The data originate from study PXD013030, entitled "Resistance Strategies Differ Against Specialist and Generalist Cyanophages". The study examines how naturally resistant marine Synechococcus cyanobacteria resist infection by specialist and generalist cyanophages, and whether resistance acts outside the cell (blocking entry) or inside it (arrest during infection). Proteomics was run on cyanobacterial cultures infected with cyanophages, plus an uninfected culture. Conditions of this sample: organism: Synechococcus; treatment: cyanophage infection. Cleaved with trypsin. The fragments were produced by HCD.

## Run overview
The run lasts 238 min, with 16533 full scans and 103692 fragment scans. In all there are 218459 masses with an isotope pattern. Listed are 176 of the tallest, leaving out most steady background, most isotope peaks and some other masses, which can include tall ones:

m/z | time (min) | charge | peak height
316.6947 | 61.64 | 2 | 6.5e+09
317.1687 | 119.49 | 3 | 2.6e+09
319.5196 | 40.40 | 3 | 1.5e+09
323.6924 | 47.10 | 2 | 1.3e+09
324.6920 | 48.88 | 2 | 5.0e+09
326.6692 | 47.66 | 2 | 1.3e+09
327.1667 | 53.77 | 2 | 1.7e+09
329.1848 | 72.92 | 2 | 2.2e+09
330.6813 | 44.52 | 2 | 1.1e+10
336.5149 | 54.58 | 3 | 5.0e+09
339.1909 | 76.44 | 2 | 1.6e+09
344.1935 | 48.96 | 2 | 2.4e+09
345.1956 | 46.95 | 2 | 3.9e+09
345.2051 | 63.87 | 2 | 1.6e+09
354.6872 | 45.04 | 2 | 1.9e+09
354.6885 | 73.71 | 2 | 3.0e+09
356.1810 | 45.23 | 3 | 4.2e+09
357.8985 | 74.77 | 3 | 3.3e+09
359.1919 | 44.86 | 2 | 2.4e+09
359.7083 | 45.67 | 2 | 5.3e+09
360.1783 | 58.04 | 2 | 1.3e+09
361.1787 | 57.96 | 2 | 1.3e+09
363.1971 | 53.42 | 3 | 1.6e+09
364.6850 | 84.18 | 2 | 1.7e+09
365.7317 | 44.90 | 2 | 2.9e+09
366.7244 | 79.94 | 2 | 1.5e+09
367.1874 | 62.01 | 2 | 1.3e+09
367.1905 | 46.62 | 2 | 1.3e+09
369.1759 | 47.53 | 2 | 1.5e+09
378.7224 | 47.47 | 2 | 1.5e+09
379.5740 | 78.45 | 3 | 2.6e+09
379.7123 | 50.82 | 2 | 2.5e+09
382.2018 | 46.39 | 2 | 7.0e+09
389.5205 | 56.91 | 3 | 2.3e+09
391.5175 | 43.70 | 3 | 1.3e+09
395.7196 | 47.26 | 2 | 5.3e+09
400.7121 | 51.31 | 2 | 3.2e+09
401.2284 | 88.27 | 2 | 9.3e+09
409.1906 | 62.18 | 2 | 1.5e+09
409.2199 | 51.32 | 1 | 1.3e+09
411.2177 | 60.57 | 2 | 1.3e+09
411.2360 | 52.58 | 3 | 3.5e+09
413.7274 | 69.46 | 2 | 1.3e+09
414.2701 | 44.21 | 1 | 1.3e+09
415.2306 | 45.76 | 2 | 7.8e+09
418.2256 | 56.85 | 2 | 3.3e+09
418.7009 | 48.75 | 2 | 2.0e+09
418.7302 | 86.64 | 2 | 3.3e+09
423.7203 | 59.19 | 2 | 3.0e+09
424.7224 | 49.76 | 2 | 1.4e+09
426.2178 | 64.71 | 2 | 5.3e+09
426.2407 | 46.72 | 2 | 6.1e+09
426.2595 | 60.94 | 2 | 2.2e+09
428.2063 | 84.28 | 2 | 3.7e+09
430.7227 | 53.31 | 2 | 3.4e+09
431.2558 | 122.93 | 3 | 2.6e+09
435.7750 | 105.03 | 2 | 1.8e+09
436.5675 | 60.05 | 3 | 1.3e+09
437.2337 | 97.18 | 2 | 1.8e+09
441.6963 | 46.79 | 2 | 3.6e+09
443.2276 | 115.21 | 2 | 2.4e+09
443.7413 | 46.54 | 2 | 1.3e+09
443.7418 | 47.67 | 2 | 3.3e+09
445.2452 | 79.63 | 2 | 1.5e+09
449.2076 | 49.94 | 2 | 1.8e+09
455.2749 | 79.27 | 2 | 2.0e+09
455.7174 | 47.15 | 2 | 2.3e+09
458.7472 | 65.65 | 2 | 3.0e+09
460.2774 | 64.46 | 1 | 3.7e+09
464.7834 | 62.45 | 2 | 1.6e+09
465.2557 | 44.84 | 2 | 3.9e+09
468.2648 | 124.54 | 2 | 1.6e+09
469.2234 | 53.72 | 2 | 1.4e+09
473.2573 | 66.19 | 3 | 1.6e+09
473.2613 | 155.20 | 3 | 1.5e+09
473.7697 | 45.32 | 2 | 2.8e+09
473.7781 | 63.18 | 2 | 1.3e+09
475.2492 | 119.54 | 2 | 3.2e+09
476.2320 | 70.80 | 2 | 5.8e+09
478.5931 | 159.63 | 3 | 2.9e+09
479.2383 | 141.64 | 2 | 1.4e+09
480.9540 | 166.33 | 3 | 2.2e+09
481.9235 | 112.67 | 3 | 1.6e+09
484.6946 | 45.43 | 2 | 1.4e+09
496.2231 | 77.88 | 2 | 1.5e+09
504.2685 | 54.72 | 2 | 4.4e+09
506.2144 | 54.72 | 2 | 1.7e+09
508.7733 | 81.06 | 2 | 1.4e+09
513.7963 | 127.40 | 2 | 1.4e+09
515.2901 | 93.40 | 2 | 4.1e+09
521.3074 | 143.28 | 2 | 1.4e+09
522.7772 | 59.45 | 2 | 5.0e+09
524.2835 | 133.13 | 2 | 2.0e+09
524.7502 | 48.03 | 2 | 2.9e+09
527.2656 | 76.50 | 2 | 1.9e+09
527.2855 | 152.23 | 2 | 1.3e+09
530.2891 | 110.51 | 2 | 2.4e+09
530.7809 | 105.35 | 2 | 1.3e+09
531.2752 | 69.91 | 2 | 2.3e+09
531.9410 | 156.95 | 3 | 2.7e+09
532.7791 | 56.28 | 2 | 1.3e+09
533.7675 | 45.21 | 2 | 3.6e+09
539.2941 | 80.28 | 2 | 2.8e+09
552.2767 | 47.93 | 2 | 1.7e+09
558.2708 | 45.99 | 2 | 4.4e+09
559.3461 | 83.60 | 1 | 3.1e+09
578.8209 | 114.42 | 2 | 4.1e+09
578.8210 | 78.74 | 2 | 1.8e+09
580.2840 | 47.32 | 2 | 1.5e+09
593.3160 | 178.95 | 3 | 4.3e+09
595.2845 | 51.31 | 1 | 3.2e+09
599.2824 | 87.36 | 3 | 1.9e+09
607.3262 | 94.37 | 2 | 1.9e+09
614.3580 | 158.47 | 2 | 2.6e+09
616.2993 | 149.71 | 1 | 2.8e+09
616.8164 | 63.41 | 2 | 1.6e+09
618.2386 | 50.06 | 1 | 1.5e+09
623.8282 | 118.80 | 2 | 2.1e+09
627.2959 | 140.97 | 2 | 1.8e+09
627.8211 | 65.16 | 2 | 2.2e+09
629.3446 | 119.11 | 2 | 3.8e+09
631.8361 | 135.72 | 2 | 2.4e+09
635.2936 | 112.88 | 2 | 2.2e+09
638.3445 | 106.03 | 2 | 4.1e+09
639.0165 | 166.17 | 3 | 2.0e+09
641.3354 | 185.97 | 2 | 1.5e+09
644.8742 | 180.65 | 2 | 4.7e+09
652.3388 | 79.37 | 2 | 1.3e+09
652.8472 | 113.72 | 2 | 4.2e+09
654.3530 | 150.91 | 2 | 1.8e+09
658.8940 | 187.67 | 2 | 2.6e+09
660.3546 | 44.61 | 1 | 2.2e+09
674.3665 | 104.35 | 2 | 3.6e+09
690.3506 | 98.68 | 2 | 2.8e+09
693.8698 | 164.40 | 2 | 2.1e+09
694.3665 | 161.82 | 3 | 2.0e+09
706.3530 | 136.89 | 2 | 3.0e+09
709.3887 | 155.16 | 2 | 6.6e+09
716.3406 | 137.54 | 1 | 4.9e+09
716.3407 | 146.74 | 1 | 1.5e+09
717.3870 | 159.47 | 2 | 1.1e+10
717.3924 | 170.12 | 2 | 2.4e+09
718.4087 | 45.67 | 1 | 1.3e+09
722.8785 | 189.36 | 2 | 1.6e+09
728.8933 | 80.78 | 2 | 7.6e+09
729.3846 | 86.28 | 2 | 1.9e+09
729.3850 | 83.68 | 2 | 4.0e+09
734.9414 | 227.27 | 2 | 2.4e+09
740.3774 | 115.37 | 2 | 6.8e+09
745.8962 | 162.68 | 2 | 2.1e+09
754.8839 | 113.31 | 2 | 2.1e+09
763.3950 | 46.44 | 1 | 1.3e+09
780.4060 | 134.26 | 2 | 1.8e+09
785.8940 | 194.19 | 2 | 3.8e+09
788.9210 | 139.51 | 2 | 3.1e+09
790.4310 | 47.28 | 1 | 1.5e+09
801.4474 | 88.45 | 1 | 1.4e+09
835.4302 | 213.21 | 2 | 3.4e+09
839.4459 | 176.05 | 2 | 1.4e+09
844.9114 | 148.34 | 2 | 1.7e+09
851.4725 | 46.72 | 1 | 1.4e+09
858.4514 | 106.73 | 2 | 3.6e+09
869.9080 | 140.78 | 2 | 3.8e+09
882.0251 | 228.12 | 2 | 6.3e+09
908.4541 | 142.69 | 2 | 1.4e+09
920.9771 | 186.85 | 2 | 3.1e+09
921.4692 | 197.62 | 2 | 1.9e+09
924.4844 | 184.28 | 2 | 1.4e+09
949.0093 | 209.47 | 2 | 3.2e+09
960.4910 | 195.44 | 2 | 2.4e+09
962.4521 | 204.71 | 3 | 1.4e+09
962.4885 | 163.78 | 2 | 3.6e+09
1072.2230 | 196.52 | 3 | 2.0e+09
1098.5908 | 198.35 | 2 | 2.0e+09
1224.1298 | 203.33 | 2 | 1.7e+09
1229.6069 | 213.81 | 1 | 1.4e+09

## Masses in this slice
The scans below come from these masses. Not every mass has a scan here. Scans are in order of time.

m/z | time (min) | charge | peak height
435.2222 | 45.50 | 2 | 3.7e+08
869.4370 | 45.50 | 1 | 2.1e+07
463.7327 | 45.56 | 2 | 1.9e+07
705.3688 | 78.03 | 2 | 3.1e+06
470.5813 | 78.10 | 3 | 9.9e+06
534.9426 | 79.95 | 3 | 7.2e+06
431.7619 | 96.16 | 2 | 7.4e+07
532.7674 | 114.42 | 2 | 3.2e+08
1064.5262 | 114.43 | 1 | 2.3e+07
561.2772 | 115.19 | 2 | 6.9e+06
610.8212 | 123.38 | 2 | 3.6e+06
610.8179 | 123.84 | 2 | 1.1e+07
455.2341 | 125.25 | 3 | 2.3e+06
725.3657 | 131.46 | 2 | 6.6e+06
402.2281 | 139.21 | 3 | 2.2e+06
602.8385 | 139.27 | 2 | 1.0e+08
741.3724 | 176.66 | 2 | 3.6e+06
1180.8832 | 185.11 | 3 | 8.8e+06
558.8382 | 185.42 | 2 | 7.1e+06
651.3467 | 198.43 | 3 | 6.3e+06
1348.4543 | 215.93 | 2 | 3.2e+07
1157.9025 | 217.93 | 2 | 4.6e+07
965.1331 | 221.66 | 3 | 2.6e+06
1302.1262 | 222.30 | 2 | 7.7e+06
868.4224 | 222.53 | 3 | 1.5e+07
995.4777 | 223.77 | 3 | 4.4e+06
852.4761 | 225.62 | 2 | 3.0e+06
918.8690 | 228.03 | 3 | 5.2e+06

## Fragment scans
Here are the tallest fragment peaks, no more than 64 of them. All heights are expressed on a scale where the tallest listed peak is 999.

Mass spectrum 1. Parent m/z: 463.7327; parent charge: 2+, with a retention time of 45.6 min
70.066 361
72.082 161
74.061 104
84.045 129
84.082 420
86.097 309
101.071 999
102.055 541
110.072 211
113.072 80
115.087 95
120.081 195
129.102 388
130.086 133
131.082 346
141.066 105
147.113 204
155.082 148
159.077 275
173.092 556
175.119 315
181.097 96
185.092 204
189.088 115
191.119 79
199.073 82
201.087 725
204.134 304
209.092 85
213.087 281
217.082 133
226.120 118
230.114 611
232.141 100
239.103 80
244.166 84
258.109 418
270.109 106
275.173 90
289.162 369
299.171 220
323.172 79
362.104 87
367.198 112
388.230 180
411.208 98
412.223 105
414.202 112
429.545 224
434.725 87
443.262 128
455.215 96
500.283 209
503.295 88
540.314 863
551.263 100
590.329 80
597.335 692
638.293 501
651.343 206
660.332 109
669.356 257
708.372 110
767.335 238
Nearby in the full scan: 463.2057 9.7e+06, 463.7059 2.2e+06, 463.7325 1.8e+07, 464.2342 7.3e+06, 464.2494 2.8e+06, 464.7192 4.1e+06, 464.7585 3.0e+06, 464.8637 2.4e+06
Rank 1: [Carbamidomethyl]-AEEPPQAK, 0.35 or AE[Carbamidomethyl]EPPQAK, 0.15 or something unlisted, 0.50
Positional isomers that this scan does not fully resolve.
Fragments explained for the leading candidate: imm P (70.066), imm E-H2O (84.045), imm K-NH3 (84.082), a1+ (101.071), imm E (102.055), y1-H2O+ (129.102), y1-NH3+ (130.086), y1+ (147.113), a2+ (230.114), b2+ (258.109), internal PPQ (323.172), y4+ (443.262), prec-NH3++ (455.215), y5+ (540.314), y6-H2O+ (651.343), y6+ (669.356)

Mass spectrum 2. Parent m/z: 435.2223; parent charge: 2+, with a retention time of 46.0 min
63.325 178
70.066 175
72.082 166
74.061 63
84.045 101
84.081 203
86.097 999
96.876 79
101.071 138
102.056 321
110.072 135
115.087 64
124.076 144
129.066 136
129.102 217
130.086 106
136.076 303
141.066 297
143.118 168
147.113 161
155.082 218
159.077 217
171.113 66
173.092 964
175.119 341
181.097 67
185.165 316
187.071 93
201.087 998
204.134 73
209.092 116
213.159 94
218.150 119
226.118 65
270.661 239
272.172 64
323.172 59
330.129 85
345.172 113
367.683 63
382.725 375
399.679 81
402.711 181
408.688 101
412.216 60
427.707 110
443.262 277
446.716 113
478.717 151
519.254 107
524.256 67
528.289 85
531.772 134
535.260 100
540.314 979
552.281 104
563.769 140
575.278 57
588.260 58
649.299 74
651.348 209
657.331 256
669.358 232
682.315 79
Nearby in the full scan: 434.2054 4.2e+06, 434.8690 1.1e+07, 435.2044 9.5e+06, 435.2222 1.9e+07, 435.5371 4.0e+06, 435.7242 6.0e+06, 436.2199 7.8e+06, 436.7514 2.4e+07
Rank 1: AEEPPQAK, 0.99
Peaks accounted for: imm P (70.066), imm E-H2O (84.045), imm K-NH3 (84.081), imm Q (101.071), imm E (102.056), y1-H2O+ (129.102), y1-NH3+ (130.086), y1+ (147.113), a2+ (173.092), b2+ (201.087), y2+ (218.150), y5++ (270.661), internal PPQ (323.172), b3+ (330.129), y4+ (443.262), y5+ (540.314), y6-H2O+ (651.348), y6+ (669.358)

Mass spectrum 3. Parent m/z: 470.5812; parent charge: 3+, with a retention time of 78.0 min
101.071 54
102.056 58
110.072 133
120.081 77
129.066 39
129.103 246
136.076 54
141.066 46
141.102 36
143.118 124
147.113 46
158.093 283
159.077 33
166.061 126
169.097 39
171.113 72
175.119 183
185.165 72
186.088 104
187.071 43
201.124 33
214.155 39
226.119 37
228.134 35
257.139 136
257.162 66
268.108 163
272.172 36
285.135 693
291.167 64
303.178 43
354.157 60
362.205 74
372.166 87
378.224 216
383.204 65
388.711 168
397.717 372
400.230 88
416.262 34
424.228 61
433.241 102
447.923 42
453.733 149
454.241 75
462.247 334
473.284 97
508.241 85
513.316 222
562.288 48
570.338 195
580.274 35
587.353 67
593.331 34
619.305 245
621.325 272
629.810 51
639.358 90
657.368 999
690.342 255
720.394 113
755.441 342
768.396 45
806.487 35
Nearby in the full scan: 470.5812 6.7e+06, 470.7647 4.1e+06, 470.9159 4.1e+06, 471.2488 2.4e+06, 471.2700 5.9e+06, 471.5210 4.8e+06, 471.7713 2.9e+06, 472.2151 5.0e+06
Rank 1: KTDYLVAGEAAGSK, 0.99
Peaks accounted for: imm E (102.056), y1-H2O+ (129.103), imm Y (136.076), y1+ (147.113), y3+ (291.167), y4+ (362.205), y5+ (433.241), b4+ (508.241), y6+ (562.288), a5+ (593.331), y7+ (619.305), b5+ (621.325), y8+ (690.342), b6+ (720.394)

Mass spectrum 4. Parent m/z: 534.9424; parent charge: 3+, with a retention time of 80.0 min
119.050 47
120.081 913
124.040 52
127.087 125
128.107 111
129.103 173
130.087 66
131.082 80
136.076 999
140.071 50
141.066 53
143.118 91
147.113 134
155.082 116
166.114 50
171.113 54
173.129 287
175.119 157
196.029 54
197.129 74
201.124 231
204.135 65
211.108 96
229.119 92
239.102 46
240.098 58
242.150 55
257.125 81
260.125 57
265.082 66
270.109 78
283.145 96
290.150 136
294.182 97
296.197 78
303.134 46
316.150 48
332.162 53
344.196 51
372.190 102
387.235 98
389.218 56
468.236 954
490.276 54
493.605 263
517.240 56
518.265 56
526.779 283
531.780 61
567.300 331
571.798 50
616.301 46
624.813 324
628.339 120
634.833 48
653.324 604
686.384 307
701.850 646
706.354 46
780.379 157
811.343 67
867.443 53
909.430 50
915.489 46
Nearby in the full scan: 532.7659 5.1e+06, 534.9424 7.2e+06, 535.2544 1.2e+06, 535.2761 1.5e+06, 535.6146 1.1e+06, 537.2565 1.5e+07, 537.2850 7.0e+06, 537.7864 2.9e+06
Rank 1: VTPGN[Deamidated]ASSDTIVERR, 0.99
Peaks accounted for: y2++ (166.114), a2+ (173.129), y1+ (175.119), b2+ (201.124), internal PGN[Deamidated] (270.109), y6++ (387.235), y13+++ (468.236), y9++ (531.780), y10++ (567.300), y11-NH3++ (616.301), y11++ (624.813), y12++ (653.324), y13++ (701.850)

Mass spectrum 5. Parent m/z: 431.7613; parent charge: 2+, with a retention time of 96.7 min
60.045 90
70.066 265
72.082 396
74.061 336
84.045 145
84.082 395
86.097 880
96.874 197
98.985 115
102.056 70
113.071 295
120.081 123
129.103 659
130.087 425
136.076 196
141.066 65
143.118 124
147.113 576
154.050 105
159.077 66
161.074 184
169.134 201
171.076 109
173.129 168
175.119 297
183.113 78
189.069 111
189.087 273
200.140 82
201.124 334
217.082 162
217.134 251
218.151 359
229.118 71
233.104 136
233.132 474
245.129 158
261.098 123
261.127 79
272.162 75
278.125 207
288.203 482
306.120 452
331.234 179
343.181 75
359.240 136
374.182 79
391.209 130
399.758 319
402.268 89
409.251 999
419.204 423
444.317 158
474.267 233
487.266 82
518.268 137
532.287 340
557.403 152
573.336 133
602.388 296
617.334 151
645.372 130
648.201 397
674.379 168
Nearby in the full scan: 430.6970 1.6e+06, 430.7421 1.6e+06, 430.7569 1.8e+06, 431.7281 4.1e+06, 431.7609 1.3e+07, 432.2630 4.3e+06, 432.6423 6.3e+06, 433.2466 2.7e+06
Rank 1: M[Oxidation]ITVALAK, 0.90
Peaks accounted for: imm V (72.082), imm T (74.061), imm K-NH3 (84.082), imm L/I (86.097), y1-H2O+ (129.103), y1-NH3+ (130.087), y1+ (147.113), y2-H2O+ (200.140), y2-NH3+ (201.124), y2+ (218.151), a2+ (233.132), b2+ (261.127), internal TVA (272.162), y3+ (331.234), prec-CH4SO++ (399.758), y4+ (402.268), b5+ (532.287), y6+ (602.388), b6+ (645.372)

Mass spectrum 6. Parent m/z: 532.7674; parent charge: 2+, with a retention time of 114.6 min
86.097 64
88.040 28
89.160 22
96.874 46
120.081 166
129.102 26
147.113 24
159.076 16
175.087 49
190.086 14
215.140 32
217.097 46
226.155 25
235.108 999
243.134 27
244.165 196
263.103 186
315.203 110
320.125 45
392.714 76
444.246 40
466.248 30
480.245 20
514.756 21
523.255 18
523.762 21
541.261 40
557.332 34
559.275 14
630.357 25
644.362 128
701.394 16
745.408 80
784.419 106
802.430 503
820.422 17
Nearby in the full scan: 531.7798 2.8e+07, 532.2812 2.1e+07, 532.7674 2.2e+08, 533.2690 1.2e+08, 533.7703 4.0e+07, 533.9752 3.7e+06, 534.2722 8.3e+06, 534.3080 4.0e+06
Rank 1: DFGTSLEAPK, 0.99
Peaks accounted for: imm L/I (86.097), a1+ (88.040), imm F (120.081), y1-H2O+ (129.102), y1+ (147.113), internal GT (159.076), internal LE-CO (215.140), y2-H2O+ (226.155), a2+ (235.108), internal LE (243.134), y2+ (244.165), b2+ (263.103), y3+ (315.203), b3+ (320.125), y8-H2O++ (392.714), y4+ (444.246), y9-H2O++ (466.248), prec-H2O++ (523.762), y5+ (557.332), y6+ (644.362), y7+ (745.408), y8-H2O+ (784.419), y8+ (802.430)

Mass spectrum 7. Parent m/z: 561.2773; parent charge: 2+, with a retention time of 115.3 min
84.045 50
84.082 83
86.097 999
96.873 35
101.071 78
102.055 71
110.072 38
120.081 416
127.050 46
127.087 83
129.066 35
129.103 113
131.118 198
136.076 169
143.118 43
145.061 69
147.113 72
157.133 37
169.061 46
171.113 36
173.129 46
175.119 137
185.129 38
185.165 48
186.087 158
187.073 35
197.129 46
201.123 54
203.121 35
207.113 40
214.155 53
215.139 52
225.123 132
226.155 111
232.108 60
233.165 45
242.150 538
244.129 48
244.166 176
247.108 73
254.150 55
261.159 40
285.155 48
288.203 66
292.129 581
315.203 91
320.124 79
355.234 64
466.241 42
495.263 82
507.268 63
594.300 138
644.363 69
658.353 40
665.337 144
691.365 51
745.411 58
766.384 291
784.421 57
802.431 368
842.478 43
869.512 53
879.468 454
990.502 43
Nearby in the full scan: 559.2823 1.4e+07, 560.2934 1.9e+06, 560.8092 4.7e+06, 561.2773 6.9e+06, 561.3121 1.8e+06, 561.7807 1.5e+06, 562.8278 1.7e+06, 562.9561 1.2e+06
Rank 1: [Carbamidomethyl]-DFGTSLEAPK, 0.45 or D[Carbamidomethyl]FGTSLEAPK, 0.20 or something unlisted, 0.35
Positional isomers that this scan does not fully resolve.
Fragments explained for the leading candidate: imm E-H2O (84.045), imm K-NH3 (84.082), imm L/I (86.097), imm E (102.055), imm F (120.081), y1-H2O+ (129.103), a1+ (145.061), y1+ (147.113), internal SL-CO (173.129), internal SL (201.123), y2-H2O+ (226.155), y2+ (244.166), a2+ (292.129), y3+ (315.203), b2+ (320.124), y6+ (644.363), y7+ (745.411), y8-H2O+ (784.421), y8+ (802.431)

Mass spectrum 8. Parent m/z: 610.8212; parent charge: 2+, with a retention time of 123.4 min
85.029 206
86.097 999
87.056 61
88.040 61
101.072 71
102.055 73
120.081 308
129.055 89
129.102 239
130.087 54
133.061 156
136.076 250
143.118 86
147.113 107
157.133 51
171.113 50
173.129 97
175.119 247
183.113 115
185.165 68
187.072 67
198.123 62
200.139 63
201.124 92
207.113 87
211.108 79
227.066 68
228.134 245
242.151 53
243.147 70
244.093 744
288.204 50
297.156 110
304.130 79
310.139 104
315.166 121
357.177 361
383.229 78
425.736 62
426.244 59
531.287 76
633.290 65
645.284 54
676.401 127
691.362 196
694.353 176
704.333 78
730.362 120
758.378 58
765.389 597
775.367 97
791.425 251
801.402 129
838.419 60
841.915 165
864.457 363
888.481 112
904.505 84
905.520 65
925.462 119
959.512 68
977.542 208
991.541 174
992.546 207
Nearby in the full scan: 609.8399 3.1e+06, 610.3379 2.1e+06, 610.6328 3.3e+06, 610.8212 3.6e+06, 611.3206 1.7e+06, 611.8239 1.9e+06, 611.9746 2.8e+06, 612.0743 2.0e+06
Rank 1: DQLVAYVQER, 0.99
Peaks accounted for: imm L/I (86.097), a1+ (88.040), imm Q (101.072), imm E (102.055), imm Y (136.076), internal VA-CO (143.118), internal VA (171.113), y1+ (175.119), b2-NH3+ (227.066), internal QL (242.151), b2+ (244.093), b3+ (357.177), y4+ (531.287), y5+ (694.353), y6+ (765.389), y7+ (864.457), y8+ (977.542)
Looks chimeric with: LNSLDSTSIIR, charge 2, m/z 609.84; its peaks: b2+ (228.134), y2+ (288.204), b3+ (315.166), y6+ (676.401), y7+ (791.425), y8+ (904.505), y9+ (991.541)

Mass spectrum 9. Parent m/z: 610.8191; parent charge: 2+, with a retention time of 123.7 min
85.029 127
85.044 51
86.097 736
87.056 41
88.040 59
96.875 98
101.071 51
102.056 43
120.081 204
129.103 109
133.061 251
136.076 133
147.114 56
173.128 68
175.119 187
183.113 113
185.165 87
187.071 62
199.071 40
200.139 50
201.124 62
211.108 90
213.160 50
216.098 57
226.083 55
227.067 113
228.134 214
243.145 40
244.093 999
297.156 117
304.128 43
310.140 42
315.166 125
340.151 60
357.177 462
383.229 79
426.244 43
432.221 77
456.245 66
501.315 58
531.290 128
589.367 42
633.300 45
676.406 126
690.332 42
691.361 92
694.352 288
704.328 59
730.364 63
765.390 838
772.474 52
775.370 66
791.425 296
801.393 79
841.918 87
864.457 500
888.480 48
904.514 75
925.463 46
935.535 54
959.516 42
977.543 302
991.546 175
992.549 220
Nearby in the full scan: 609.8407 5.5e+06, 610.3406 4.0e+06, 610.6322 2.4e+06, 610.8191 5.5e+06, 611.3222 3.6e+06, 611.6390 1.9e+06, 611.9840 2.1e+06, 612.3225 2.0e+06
Same precursor as scan 8 and at about the same time. Recurring here: that scan's b2+, b3+, y1+, y4+, y5+, y6+, y7+ and y8+.
Rank 1: DQLVAYVQER, 0.99
Peaks accounted for: imm L/I (86.097), a1+ (88.040), imm Q (101.071), imm E (102.056), imm Y (136.076), y1+ (175.119), internal LV-CO (185.165), internal LV (213.160), a2+ (216.098), b2-H2O+ (226.083), b2-NH3+ (227.067), b2+ (244.093), b3-NH3+ (340.151), b3+ (357.177), y3+ (432.221), b4+ (456.245), y4+ (531.290), y5+ (694.352), y6+ (765.390), y7+ (864.457), y8+ (977.543)
Looks chimeric with: LNSLDSTSIIR, charge 2, m/z 609.84; its peaks: b2+ (228.134), b3+ (315.166), y5+ (589.367), y7+ (791.425), y8+ (904.514), y9+ (991.546)

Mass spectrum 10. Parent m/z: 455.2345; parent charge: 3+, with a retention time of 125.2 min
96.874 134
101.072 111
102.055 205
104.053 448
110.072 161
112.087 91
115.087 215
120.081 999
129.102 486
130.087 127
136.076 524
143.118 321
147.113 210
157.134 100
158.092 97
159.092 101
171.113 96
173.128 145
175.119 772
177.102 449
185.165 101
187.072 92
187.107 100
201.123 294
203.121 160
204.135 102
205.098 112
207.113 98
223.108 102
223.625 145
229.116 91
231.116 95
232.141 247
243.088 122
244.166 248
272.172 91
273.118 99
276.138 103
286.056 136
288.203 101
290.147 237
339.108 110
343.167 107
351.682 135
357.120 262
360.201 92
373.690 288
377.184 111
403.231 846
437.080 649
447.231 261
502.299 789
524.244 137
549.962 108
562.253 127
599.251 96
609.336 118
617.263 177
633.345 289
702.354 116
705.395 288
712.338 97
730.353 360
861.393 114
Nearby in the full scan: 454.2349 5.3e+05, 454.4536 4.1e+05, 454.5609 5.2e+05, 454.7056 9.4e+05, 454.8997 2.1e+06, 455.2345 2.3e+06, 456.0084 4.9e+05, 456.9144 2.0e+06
Rank 1: FSHSTGLMVLDR at M+1, 0.99
Peaks accounted for: imm M (104.053), imm H (110.072), imm R-NH3 (112.087), imm F (120.081), y1-NH3+ (158.092), y1+ (175.119), a2+ (207.113), y2-NH3+ (273.118), y2+ (290.147), y3+ (403.231), y4+ (502.299), b6+ (617.263), y5+ (633.345), a7+ (702.354), b7-H2O+ (712.338), b7+ (730.353), b8+ (861.393)

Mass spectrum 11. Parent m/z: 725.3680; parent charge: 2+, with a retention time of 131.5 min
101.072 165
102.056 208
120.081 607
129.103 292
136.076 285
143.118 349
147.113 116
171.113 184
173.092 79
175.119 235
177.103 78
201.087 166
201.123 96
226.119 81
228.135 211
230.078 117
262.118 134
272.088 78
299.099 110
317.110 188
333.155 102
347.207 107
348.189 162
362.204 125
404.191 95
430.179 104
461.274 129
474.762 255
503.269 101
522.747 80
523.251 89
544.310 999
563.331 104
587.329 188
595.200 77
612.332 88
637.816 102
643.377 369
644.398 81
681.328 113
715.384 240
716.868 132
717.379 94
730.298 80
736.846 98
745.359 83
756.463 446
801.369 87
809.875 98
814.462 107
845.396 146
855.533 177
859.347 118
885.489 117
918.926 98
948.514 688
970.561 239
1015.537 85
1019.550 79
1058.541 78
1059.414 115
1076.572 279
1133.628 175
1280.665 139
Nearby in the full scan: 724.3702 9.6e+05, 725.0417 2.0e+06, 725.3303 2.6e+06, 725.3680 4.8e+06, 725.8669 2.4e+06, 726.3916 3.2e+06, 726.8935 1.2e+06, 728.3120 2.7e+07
Rank 1: NN[Deamidated]SYDVIVPVSGGK, 0.60 or N[Deamidated]NSYDVIVPVSGGK, 0.40
Positional isomers that this scan does not fully resolve.
Fragments explained for the leading candidate: y1-H2O+ (129.103), imm Y (136.076), y1+ (147.113), b2+ (230.078), b3-H2O+ (299.099), b3+ (317.110), y4+ (348.189), y6+ (544.310), b5+ (595.200), y7+ (643.377), y8+ (756.463), y9+ (855.533), y10+ (970.561), y11+ (1133.628)

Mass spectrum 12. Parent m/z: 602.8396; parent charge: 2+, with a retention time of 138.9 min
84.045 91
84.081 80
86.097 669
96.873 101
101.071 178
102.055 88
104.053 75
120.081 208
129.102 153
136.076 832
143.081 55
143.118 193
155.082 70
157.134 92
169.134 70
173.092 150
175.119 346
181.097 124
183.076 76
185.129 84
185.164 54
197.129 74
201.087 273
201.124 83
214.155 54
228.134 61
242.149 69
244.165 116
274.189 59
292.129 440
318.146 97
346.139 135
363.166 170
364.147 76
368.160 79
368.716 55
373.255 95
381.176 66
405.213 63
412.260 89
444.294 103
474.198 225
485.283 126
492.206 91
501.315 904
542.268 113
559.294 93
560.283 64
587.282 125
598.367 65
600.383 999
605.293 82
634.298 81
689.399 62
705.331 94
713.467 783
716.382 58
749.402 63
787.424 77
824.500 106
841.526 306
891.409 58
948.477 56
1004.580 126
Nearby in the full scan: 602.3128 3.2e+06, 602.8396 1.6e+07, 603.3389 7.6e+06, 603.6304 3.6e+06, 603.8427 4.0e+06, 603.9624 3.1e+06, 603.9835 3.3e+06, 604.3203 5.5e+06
Rank 1: EAYQLVGAVVR, 0.99
Peaks accounted for: imm E-H2O (84.045), imm L/I (86.097), imm Q (101.071), a1+ (102.055), imm Y (136.076), a2+ (173.092), y1+ (175.119), b2-H2O+ (183.076), b2+ (201.087), internal QL-CO (214.155), internal VGA (228.134), internal QL (242.149), y2+ (274.189), internal YQ (292.129), b3-H2O+ (346.139), internal AYQ (363.166), b3+ (364.147), y3+ (373.255), internal YQL (405.213), y4+ (444.294), b4-H2O+ (474.198), b4+ (492.206), y5+ (501.315), b5-H2O+ (587.282), y6+ (600.383), b5+ (605.293), y7+ (713.467), y8-NH3+ (824.500), y8+ (841.526), y9+ (1004.580)

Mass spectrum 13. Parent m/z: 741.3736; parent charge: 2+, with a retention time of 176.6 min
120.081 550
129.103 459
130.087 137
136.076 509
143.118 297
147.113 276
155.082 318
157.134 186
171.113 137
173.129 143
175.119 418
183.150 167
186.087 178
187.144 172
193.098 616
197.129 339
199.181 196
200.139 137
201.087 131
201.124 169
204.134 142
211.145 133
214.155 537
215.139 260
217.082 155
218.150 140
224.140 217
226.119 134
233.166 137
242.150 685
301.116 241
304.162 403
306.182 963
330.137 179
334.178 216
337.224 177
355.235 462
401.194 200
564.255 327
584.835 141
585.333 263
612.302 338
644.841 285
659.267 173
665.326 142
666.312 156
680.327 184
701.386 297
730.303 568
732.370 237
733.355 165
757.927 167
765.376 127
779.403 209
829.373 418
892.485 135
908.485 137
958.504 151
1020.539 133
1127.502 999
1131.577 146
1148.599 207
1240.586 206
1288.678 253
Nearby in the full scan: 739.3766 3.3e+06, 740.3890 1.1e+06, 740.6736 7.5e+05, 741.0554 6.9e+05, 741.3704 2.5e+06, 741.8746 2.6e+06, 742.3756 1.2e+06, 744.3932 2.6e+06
Rank 1: QLLPSYDVFDER, 0.90
Peaks accounted for: imm F (120.081), imm Y (136.076), y1+ (175.119), a2+ (214.155), b2-H2O+ (224.140), b2+ (242.150), y2+ (304.162), b3-H2O+ (337.224), b3+ (355.235), y9++ (564.255), y5+ (665.326), prec-H2O++ (732.370), y9+ (1127.502), y10+ (1240.586)

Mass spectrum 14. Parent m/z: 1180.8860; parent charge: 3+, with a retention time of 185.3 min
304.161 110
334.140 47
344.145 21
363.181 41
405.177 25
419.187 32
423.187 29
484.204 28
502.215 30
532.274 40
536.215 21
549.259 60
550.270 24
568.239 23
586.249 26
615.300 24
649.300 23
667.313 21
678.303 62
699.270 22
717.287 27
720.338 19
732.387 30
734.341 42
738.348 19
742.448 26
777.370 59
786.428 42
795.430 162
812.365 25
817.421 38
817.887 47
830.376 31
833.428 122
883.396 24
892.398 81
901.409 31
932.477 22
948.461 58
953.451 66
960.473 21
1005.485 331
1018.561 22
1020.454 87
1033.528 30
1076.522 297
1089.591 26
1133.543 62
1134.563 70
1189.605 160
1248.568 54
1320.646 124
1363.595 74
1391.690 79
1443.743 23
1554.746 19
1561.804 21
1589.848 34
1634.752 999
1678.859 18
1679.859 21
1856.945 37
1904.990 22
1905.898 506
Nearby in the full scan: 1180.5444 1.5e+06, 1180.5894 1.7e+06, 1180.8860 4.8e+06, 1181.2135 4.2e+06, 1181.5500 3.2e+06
Rank 1: no confident match

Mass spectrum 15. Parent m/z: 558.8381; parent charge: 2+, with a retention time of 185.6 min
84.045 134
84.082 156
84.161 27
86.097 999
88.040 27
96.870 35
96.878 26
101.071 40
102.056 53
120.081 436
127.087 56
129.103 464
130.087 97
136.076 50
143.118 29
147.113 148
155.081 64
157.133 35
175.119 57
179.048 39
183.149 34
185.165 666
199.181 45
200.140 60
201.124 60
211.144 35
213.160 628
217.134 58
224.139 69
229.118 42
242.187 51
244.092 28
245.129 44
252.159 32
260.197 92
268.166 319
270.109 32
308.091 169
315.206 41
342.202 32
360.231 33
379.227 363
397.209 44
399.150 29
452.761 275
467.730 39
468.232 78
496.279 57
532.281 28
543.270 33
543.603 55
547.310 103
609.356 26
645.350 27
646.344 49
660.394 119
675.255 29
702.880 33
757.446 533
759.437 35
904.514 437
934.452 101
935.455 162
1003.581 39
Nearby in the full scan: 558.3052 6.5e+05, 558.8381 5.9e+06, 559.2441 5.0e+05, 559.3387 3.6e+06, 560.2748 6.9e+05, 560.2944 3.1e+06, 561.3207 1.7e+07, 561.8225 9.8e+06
Rank 1: IVFPLGELTK, 0.95 or IVFPLGETLK, 0.05
The order of two neighbouring residues is in doubt.
Fragments explained for the leading candidate: imm E-H2O (84.045), imm K-NH3 (84.082), imm L/I (86.097), imm E (102.056), imm F (120.081), y1-H2O+ (129.103), y1-NH3+ (130.087), y1+ (147.113), internal PL-CO (183.149), a2+ (185.165), internal PL (211.144), b2+ (213.160), internal FP-CO (217.134), internal FP (245.129), internal PLG (268.166), b3+ (360.231), y7++ (379.227), internal PLGE (397.209), y8++ (452.761), y5+ (547.310), y6+ (660.394), y7+ (757.446), y8+ (904.514), y9+ (1003.581)

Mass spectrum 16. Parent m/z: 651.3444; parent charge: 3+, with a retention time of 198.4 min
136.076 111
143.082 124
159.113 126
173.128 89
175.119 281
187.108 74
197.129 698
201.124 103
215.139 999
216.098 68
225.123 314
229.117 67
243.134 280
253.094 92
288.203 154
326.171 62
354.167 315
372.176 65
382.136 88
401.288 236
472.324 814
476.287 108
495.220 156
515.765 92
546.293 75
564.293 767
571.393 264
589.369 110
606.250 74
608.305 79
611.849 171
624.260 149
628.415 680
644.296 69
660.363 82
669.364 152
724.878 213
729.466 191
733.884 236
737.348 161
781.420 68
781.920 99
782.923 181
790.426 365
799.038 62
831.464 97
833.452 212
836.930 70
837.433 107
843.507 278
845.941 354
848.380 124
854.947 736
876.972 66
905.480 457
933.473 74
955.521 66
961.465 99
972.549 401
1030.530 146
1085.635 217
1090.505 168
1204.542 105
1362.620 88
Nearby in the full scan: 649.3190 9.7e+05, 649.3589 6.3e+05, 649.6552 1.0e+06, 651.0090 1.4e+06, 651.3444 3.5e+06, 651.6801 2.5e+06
Rank 1: EIELEDHIENTGVALIR at M+1, 0.90
Peaks accounted for: y1+ (175.119), a2+ (215.139), internal NT (216.098), b2-H2O+ (225.123), b2+ (243.134), internal DH (253.094), y2+ (288.203), b3-H2O+ (354.167), b3+ (372.176), internal EDH (382.136), y3+ (401.288), y4+ (472.324), internal LEDH (495.220), y5+ (571.393), y11++ (611.849), y6+ (628.415), y12-H2O++ (660.363), y12++ (669.364), y13-H2O++ (724.878), y7+ (729.466), y13++ (733.884), y14-H2O++ (781.420), y14-NH3++ (781.920), y14++ (790.426), y8+ (843.507), y15-H2O++ (845.941), b7-H2O+ (848.380), y15++ (854.947), y9-NH3+ (955.521), b8-H2O+ (961.465), y9+ (972.549), y10+ (1085.635), b9-H2O+ (1090.505), b10-H2O+ (1204.542), b12-H2O+ (1362.620)

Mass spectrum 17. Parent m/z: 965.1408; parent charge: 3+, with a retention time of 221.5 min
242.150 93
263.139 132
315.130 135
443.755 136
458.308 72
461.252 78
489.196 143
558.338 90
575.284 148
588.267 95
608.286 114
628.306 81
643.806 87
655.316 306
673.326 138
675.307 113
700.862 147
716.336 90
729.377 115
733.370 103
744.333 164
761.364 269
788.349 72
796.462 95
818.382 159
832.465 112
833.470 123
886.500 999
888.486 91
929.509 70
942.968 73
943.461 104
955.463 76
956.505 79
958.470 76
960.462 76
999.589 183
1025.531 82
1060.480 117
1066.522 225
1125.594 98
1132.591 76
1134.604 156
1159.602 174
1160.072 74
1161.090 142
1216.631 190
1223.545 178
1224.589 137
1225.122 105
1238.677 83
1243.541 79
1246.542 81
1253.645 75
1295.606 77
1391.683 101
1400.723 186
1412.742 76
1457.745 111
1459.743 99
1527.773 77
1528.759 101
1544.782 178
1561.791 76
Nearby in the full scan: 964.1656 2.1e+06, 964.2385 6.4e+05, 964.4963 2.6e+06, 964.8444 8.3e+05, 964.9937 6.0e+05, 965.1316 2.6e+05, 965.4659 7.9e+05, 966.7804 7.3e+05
Rank 1: FLNEAWPEFDVSGPSGC[Carbamidomethyl]LPTTEALVR at M+1, 0.90
Peaks accounted for: internal NEA (315.130), y8++ (443.755), y4+ (458.308), internal PEFD (489.196), b5+ (575.284), internal PEFDV (588.267), y13++ (700.862), y14++ (729.377), a6+ (733.370), b6-NH3+ (744.333), b6+ (761.364), y8+ (886.500), y9+ (999.589), y20++ (1066.522), y11+ (1216.631), y13+ (1400.723), y14+ (1457.745), y15+ (1544.782)

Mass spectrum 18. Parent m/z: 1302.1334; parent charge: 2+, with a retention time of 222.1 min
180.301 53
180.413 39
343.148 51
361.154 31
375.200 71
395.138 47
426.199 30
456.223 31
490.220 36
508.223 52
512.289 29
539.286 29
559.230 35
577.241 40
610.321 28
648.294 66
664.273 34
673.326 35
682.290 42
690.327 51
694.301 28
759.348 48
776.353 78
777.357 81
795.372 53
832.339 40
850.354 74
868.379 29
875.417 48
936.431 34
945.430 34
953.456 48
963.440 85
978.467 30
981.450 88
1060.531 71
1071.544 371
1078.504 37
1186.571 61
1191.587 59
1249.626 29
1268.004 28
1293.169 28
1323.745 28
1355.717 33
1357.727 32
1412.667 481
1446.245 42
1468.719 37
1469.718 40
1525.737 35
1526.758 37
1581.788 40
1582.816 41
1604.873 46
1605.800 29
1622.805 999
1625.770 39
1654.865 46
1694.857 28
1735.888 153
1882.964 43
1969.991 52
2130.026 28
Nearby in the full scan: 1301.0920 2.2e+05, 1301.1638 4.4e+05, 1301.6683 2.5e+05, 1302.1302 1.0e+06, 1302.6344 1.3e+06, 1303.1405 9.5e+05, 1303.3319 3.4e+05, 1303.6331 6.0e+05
Rank 1: WSSIC[Carbamidomethyl]SFLPLPEDPVVQSADAER, 0.99
Peaks accounted for: b3+ (361.154), y3+ (375.200), internal C[Carbamidomethyl]SF (395.138), b4-H2O+ (456.223), internal IC[Carbamidomethyl]SF (508.223), y6+ (648.294), y7+ (776.353), b7-H2O+ (850.354), y8+ (875.417), a8+ (953.456), b8-H2O+ (963.440), b8+ (981.450), y10+ (1071.544), b9+ (1078.504), y11+ (1186.571), b10+ (1191.587), y13+ (1412.667), y15+ (1622.805), y16+ (1735.888), y17+ (1882.964), y18+ (1969.991), y19+ (2130.026)

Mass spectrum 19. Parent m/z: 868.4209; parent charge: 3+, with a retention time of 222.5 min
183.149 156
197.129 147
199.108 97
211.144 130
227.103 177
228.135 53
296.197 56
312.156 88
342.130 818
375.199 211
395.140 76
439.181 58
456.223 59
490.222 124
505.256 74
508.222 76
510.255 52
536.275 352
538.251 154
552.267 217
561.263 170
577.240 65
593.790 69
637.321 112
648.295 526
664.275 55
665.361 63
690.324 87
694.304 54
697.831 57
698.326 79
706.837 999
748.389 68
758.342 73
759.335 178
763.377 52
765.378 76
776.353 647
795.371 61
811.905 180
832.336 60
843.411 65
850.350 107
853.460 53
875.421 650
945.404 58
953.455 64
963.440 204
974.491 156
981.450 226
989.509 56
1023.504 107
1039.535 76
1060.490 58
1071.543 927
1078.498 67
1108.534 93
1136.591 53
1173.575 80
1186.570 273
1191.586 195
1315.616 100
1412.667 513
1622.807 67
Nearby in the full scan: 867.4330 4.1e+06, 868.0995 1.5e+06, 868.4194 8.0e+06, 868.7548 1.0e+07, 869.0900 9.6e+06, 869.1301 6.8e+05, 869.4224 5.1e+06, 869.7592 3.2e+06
The same neutral mass as scan 18, at another charge and at about the same time. Shared peaks include scan 18's y3+, y6+, y7+, y8+, y10+, y11+, y13+ and y15+.
Rank 1: WSSIC[Carbamidomethyl]SFLPLPEDPVVQSADAER, 0.99
Peaks accounted for: internal LP-CO (183.149), internal PV (197.129), internal PE-CO (199.108), internal LP (211.144), internal PE (227.103), internal VQ (228.135), internal PVV (296.197), internal DPV (312.156), internal PED (342.130), y3+ (375.199), internal C[Carbamidomethyl]SF (395.140), internal PEDP (439.181), b4-H2O+ (456.223), y4+ (490.222), internal IC[Carbamidomethyl]SF (508.222), y10++ (536.275), internal PEDPV (538.251), internal PLPED (552.267), y5+ (561.263), y11++ (593.790), internal PEDPVV (637.321), y6+ (648.295), y13-H2O++ (697.831), y13-NH3++ (698.326), y13++ (706.837), y7-H2O+ (758.342), y14++ (763.377), y7+ (776.353), y15++ (811.905), b7-H2O+ (850.350), y8+ (875.421), a8+ (953.455), b8-H2O+ (963.440), y9+ (974.491), b8+ (981.450), b9-H2O+ (1060.490), y10+ (1071.543), b9+ (1078.498), b10-H2O+ (1173.575), y11+ (1186.570), b10+ (1191.586), y12+ (1315.616), y13+ (1412.667), y15+ (1622.807)

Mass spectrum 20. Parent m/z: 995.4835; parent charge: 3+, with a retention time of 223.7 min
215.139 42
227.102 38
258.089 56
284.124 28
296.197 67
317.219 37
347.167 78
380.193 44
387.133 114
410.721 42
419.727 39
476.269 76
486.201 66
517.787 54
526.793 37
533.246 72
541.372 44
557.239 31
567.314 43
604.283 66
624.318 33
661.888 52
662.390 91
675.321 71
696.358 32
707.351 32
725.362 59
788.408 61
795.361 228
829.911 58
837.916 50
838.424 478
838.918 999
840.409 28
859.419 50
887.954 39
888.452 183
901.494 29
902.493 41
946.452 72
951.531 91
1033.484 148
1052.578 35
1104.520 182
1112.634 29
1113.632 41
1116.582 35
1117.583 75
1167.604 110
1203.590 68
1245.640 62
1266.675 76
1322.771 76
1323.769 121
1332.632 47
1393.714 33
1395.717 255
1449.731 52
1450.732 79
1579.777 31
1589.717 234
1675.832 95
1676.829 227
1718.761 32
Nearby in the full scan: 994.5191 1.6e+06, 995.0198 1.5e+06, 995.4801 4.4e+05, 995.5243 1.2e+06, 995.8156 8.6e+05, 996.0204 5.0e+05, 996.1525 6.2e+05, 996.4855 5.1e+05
Rank 1: HELPFTLLTDVEPC[Carbamidomethyl]EVASSYESYGLK, 0.99
Peaks accounted for: y3+ (317.219), b3+ (380.193), internal EPC[Carbamidomethyl] (387.133), b7-H2O++ (410.721), b7++ (419.727), b8++ (476.269), internal VEPC[Carbamidomethyl] (486.201), b9-H2O++ (517.787), b9++ (526.793), internal PC[Carbamidomethyl]EVA (557.239), y5+ (567.314), b5+ (624.318), y6+ (696.358), b6-H2O+ (707.351), b6+ (725.362), y14++ (795.361), y7+ (859.419), y8+ (946.452), b8+ (951.531), y9+ (1033.484), b9+ (1052.578), y10+ (1104.520), b10+ (1167.604), y11+ (1203.590), b11+ (1266.675), y12+ (1332.632), b12+ (1395.717), y14+ (1589.717), y15+ (1718.761)
Looks chimeric with: LTVPEGFQSQLLAAWGDR, charge 2, m/z 994.52; its peaks: b2+ (215.139), y3+ (347.167), y4+ (533.246), y5+ (604.283), y6+ (675.321), y7+ (788.408), y8+ (901.494), y10+ (1116.582)

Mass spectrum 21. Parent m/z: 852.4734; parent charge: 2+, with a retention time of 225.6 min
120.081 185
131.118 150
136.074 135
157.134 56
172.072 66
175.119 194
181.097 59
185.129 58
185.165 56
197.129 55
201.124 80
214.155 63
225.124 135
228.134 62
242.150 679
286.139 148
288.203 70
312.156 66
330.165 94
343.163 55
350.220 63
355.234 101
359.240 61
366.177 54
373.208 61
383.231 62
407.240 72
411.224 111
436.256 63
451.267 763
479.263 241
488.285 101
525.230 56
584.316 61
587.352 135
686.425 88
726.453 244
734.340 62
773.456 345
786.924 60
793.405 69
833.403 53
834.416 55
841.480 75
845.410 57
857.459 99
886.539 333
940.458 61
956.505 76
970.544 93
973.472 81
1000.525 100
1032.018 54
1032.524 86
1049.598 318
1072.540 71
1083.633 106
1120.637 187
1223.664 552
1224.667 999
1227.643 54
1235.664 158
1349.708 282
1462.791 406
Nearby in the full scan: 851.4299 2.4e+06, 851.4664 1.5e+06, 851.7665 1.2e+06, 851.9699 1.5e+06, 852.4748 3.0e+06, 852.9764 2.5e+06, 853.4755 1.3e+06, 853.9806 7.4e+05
Rank 1: IQLNDAYLSVVEALR, 0.99
Peaks accounted for: imm Y (136.074), internal AL-CO (157.134), y1+ (175.119), internal AL (185.129), internal LS (201.124), a2+ (214.155), b2-NH3+ (225.124), internal LN (228.134), b2+ (242.150), y2+ (288.203), internal LND (343.163), b3+ (355.234), y3+ (359.240), b4-H2O+ (451.267), y4+ (488.285), y5+ (587.352), y6+ (686.425), y7+ (773.456), y14-H2O++ (786.924), y8+ (886.539), y9+ (1049.598), y10+ (1120.637), y11+ (1235.664), y12+ (1349.708), y13+ (1462.791)

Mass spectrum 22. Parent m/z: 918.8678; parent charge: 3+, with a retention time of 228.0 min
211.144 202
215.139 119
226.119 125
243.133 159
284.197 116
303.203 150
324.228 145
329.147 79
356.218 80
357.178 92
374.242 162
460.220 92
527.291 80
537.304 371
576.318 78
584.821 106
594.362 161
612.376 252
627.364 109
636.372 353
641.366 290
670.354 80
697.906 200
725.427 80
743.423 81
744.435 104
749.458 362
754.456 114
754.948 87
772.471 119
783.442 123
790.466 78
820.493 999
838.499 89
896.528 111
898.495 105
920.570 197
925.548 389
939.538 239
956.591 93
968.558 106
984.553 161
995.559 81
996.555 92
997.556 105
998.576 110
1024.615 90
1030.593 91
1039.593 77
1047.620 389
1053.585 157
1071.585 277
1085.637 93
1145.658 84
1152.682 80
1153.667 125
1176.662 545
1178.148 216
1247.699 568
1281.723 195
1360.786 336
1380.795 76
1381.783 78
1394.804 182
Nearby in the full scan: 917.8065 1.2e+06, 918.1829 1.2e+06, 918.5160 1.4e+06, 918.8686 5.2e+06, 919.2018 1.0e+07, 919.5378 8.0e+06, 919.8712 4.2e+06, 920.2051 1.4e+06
Rank 1: ELLKQPQFSPLILAEQVAIVYAGVK, 0.99
Peaks accounted for: internal PL (211.144), a2+ (215.139), internal QP (226.119), b2+ (243.133), internal VAI (284.197), y3+ (303.203), internal PLI (324.228), internal AEQ (329.147), b3+ (356.218), internal EQV (357.178), y4+ (374.242), internal PQFS (460.220), b9-H2O++ (527.291), y5+ (537.304), b10++ (584.821), b5-H2O+ (594.362), b5+ (612.376), y6+ (636.372), b11++ (641.366), internal PQFSPL (670.354), b12++ (697.906), y7+ (749.458), b13++ (754.456), y8+ (820.493), b8+ (984.553), y10-NH3+ (1030.593), y10+ (1047.620), b9+ (1071.585), y11+ (1176.662), y12+ (1247.699), b11+ (1281.723), y13+ (1360.786), b12+ (1394.804)

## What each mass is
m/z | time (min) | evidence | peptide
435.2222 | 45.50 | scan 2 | AEEPPQAK
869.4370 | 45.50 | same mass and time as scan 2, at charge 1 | AEEPPQAK
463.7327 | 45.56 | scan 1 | [Carbamidomethyl]-AEEPPQAK (only a guess)
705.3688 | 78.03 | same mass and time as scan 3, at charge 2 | KTDYLVAGEAAGSK
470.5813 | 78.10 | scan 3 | KTDYLVAGEAAGSK
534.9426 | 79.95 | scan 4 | VTPGN[Deamidated]ASSDTIVERR
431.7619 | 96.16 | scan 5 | M[Oxidation]ITVALAK
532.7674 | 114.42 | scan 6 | DFGTSLEAPK
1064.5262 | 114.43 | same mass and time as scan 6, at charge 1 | DFGTSLEAPK
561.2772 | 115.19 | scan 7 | [Carbamidomethyl]-DFGTSLEAPK (only a guess)
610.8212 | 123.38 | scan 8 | DQLVAYVQER
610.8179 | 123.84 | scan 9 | DQLVAYVQER
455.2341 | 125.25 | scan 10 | FSHSTGLMVLDR at M+1
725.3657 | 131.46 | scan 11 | NN[Deamidated]SYDVIVPVSGGK (site uncertain)
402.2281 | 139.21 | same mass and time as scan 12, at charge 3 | EAYQLVGAVVR
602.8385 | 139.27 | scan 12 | EAYQLVGAVVR
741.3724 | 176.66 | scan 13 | QLLPSYDVFDER
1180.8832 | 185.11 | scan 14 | not assigned
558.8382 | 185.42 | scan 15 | IVFPLGELTK
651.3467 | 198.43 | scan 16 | EIELEDHIENTGVALIR at M+1
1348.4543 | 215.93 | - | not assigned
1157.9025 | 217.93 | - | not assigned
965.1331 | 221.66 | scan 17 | FLNEAWPEFDVSGPSGC[Carbamidomethyl]LPTTEALVR at M+1
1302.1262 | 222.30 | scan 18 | WSSIC[Carbamidomethyl]SFLPLPEDPVVQSADAER
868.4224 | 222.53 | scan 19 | WSSIC[Carbamidomethyl]SFLPLPEDPVVQSADAER
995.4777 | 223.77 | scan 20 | HELPFTLLTDVEPC[Carbamidomethyl]EVASSYESYGLK
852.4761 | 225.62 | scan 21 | IQLNDAYLSVVEALR
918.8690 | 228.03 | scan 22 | ELLKQPQFSPLILAEQVAIVYAGVK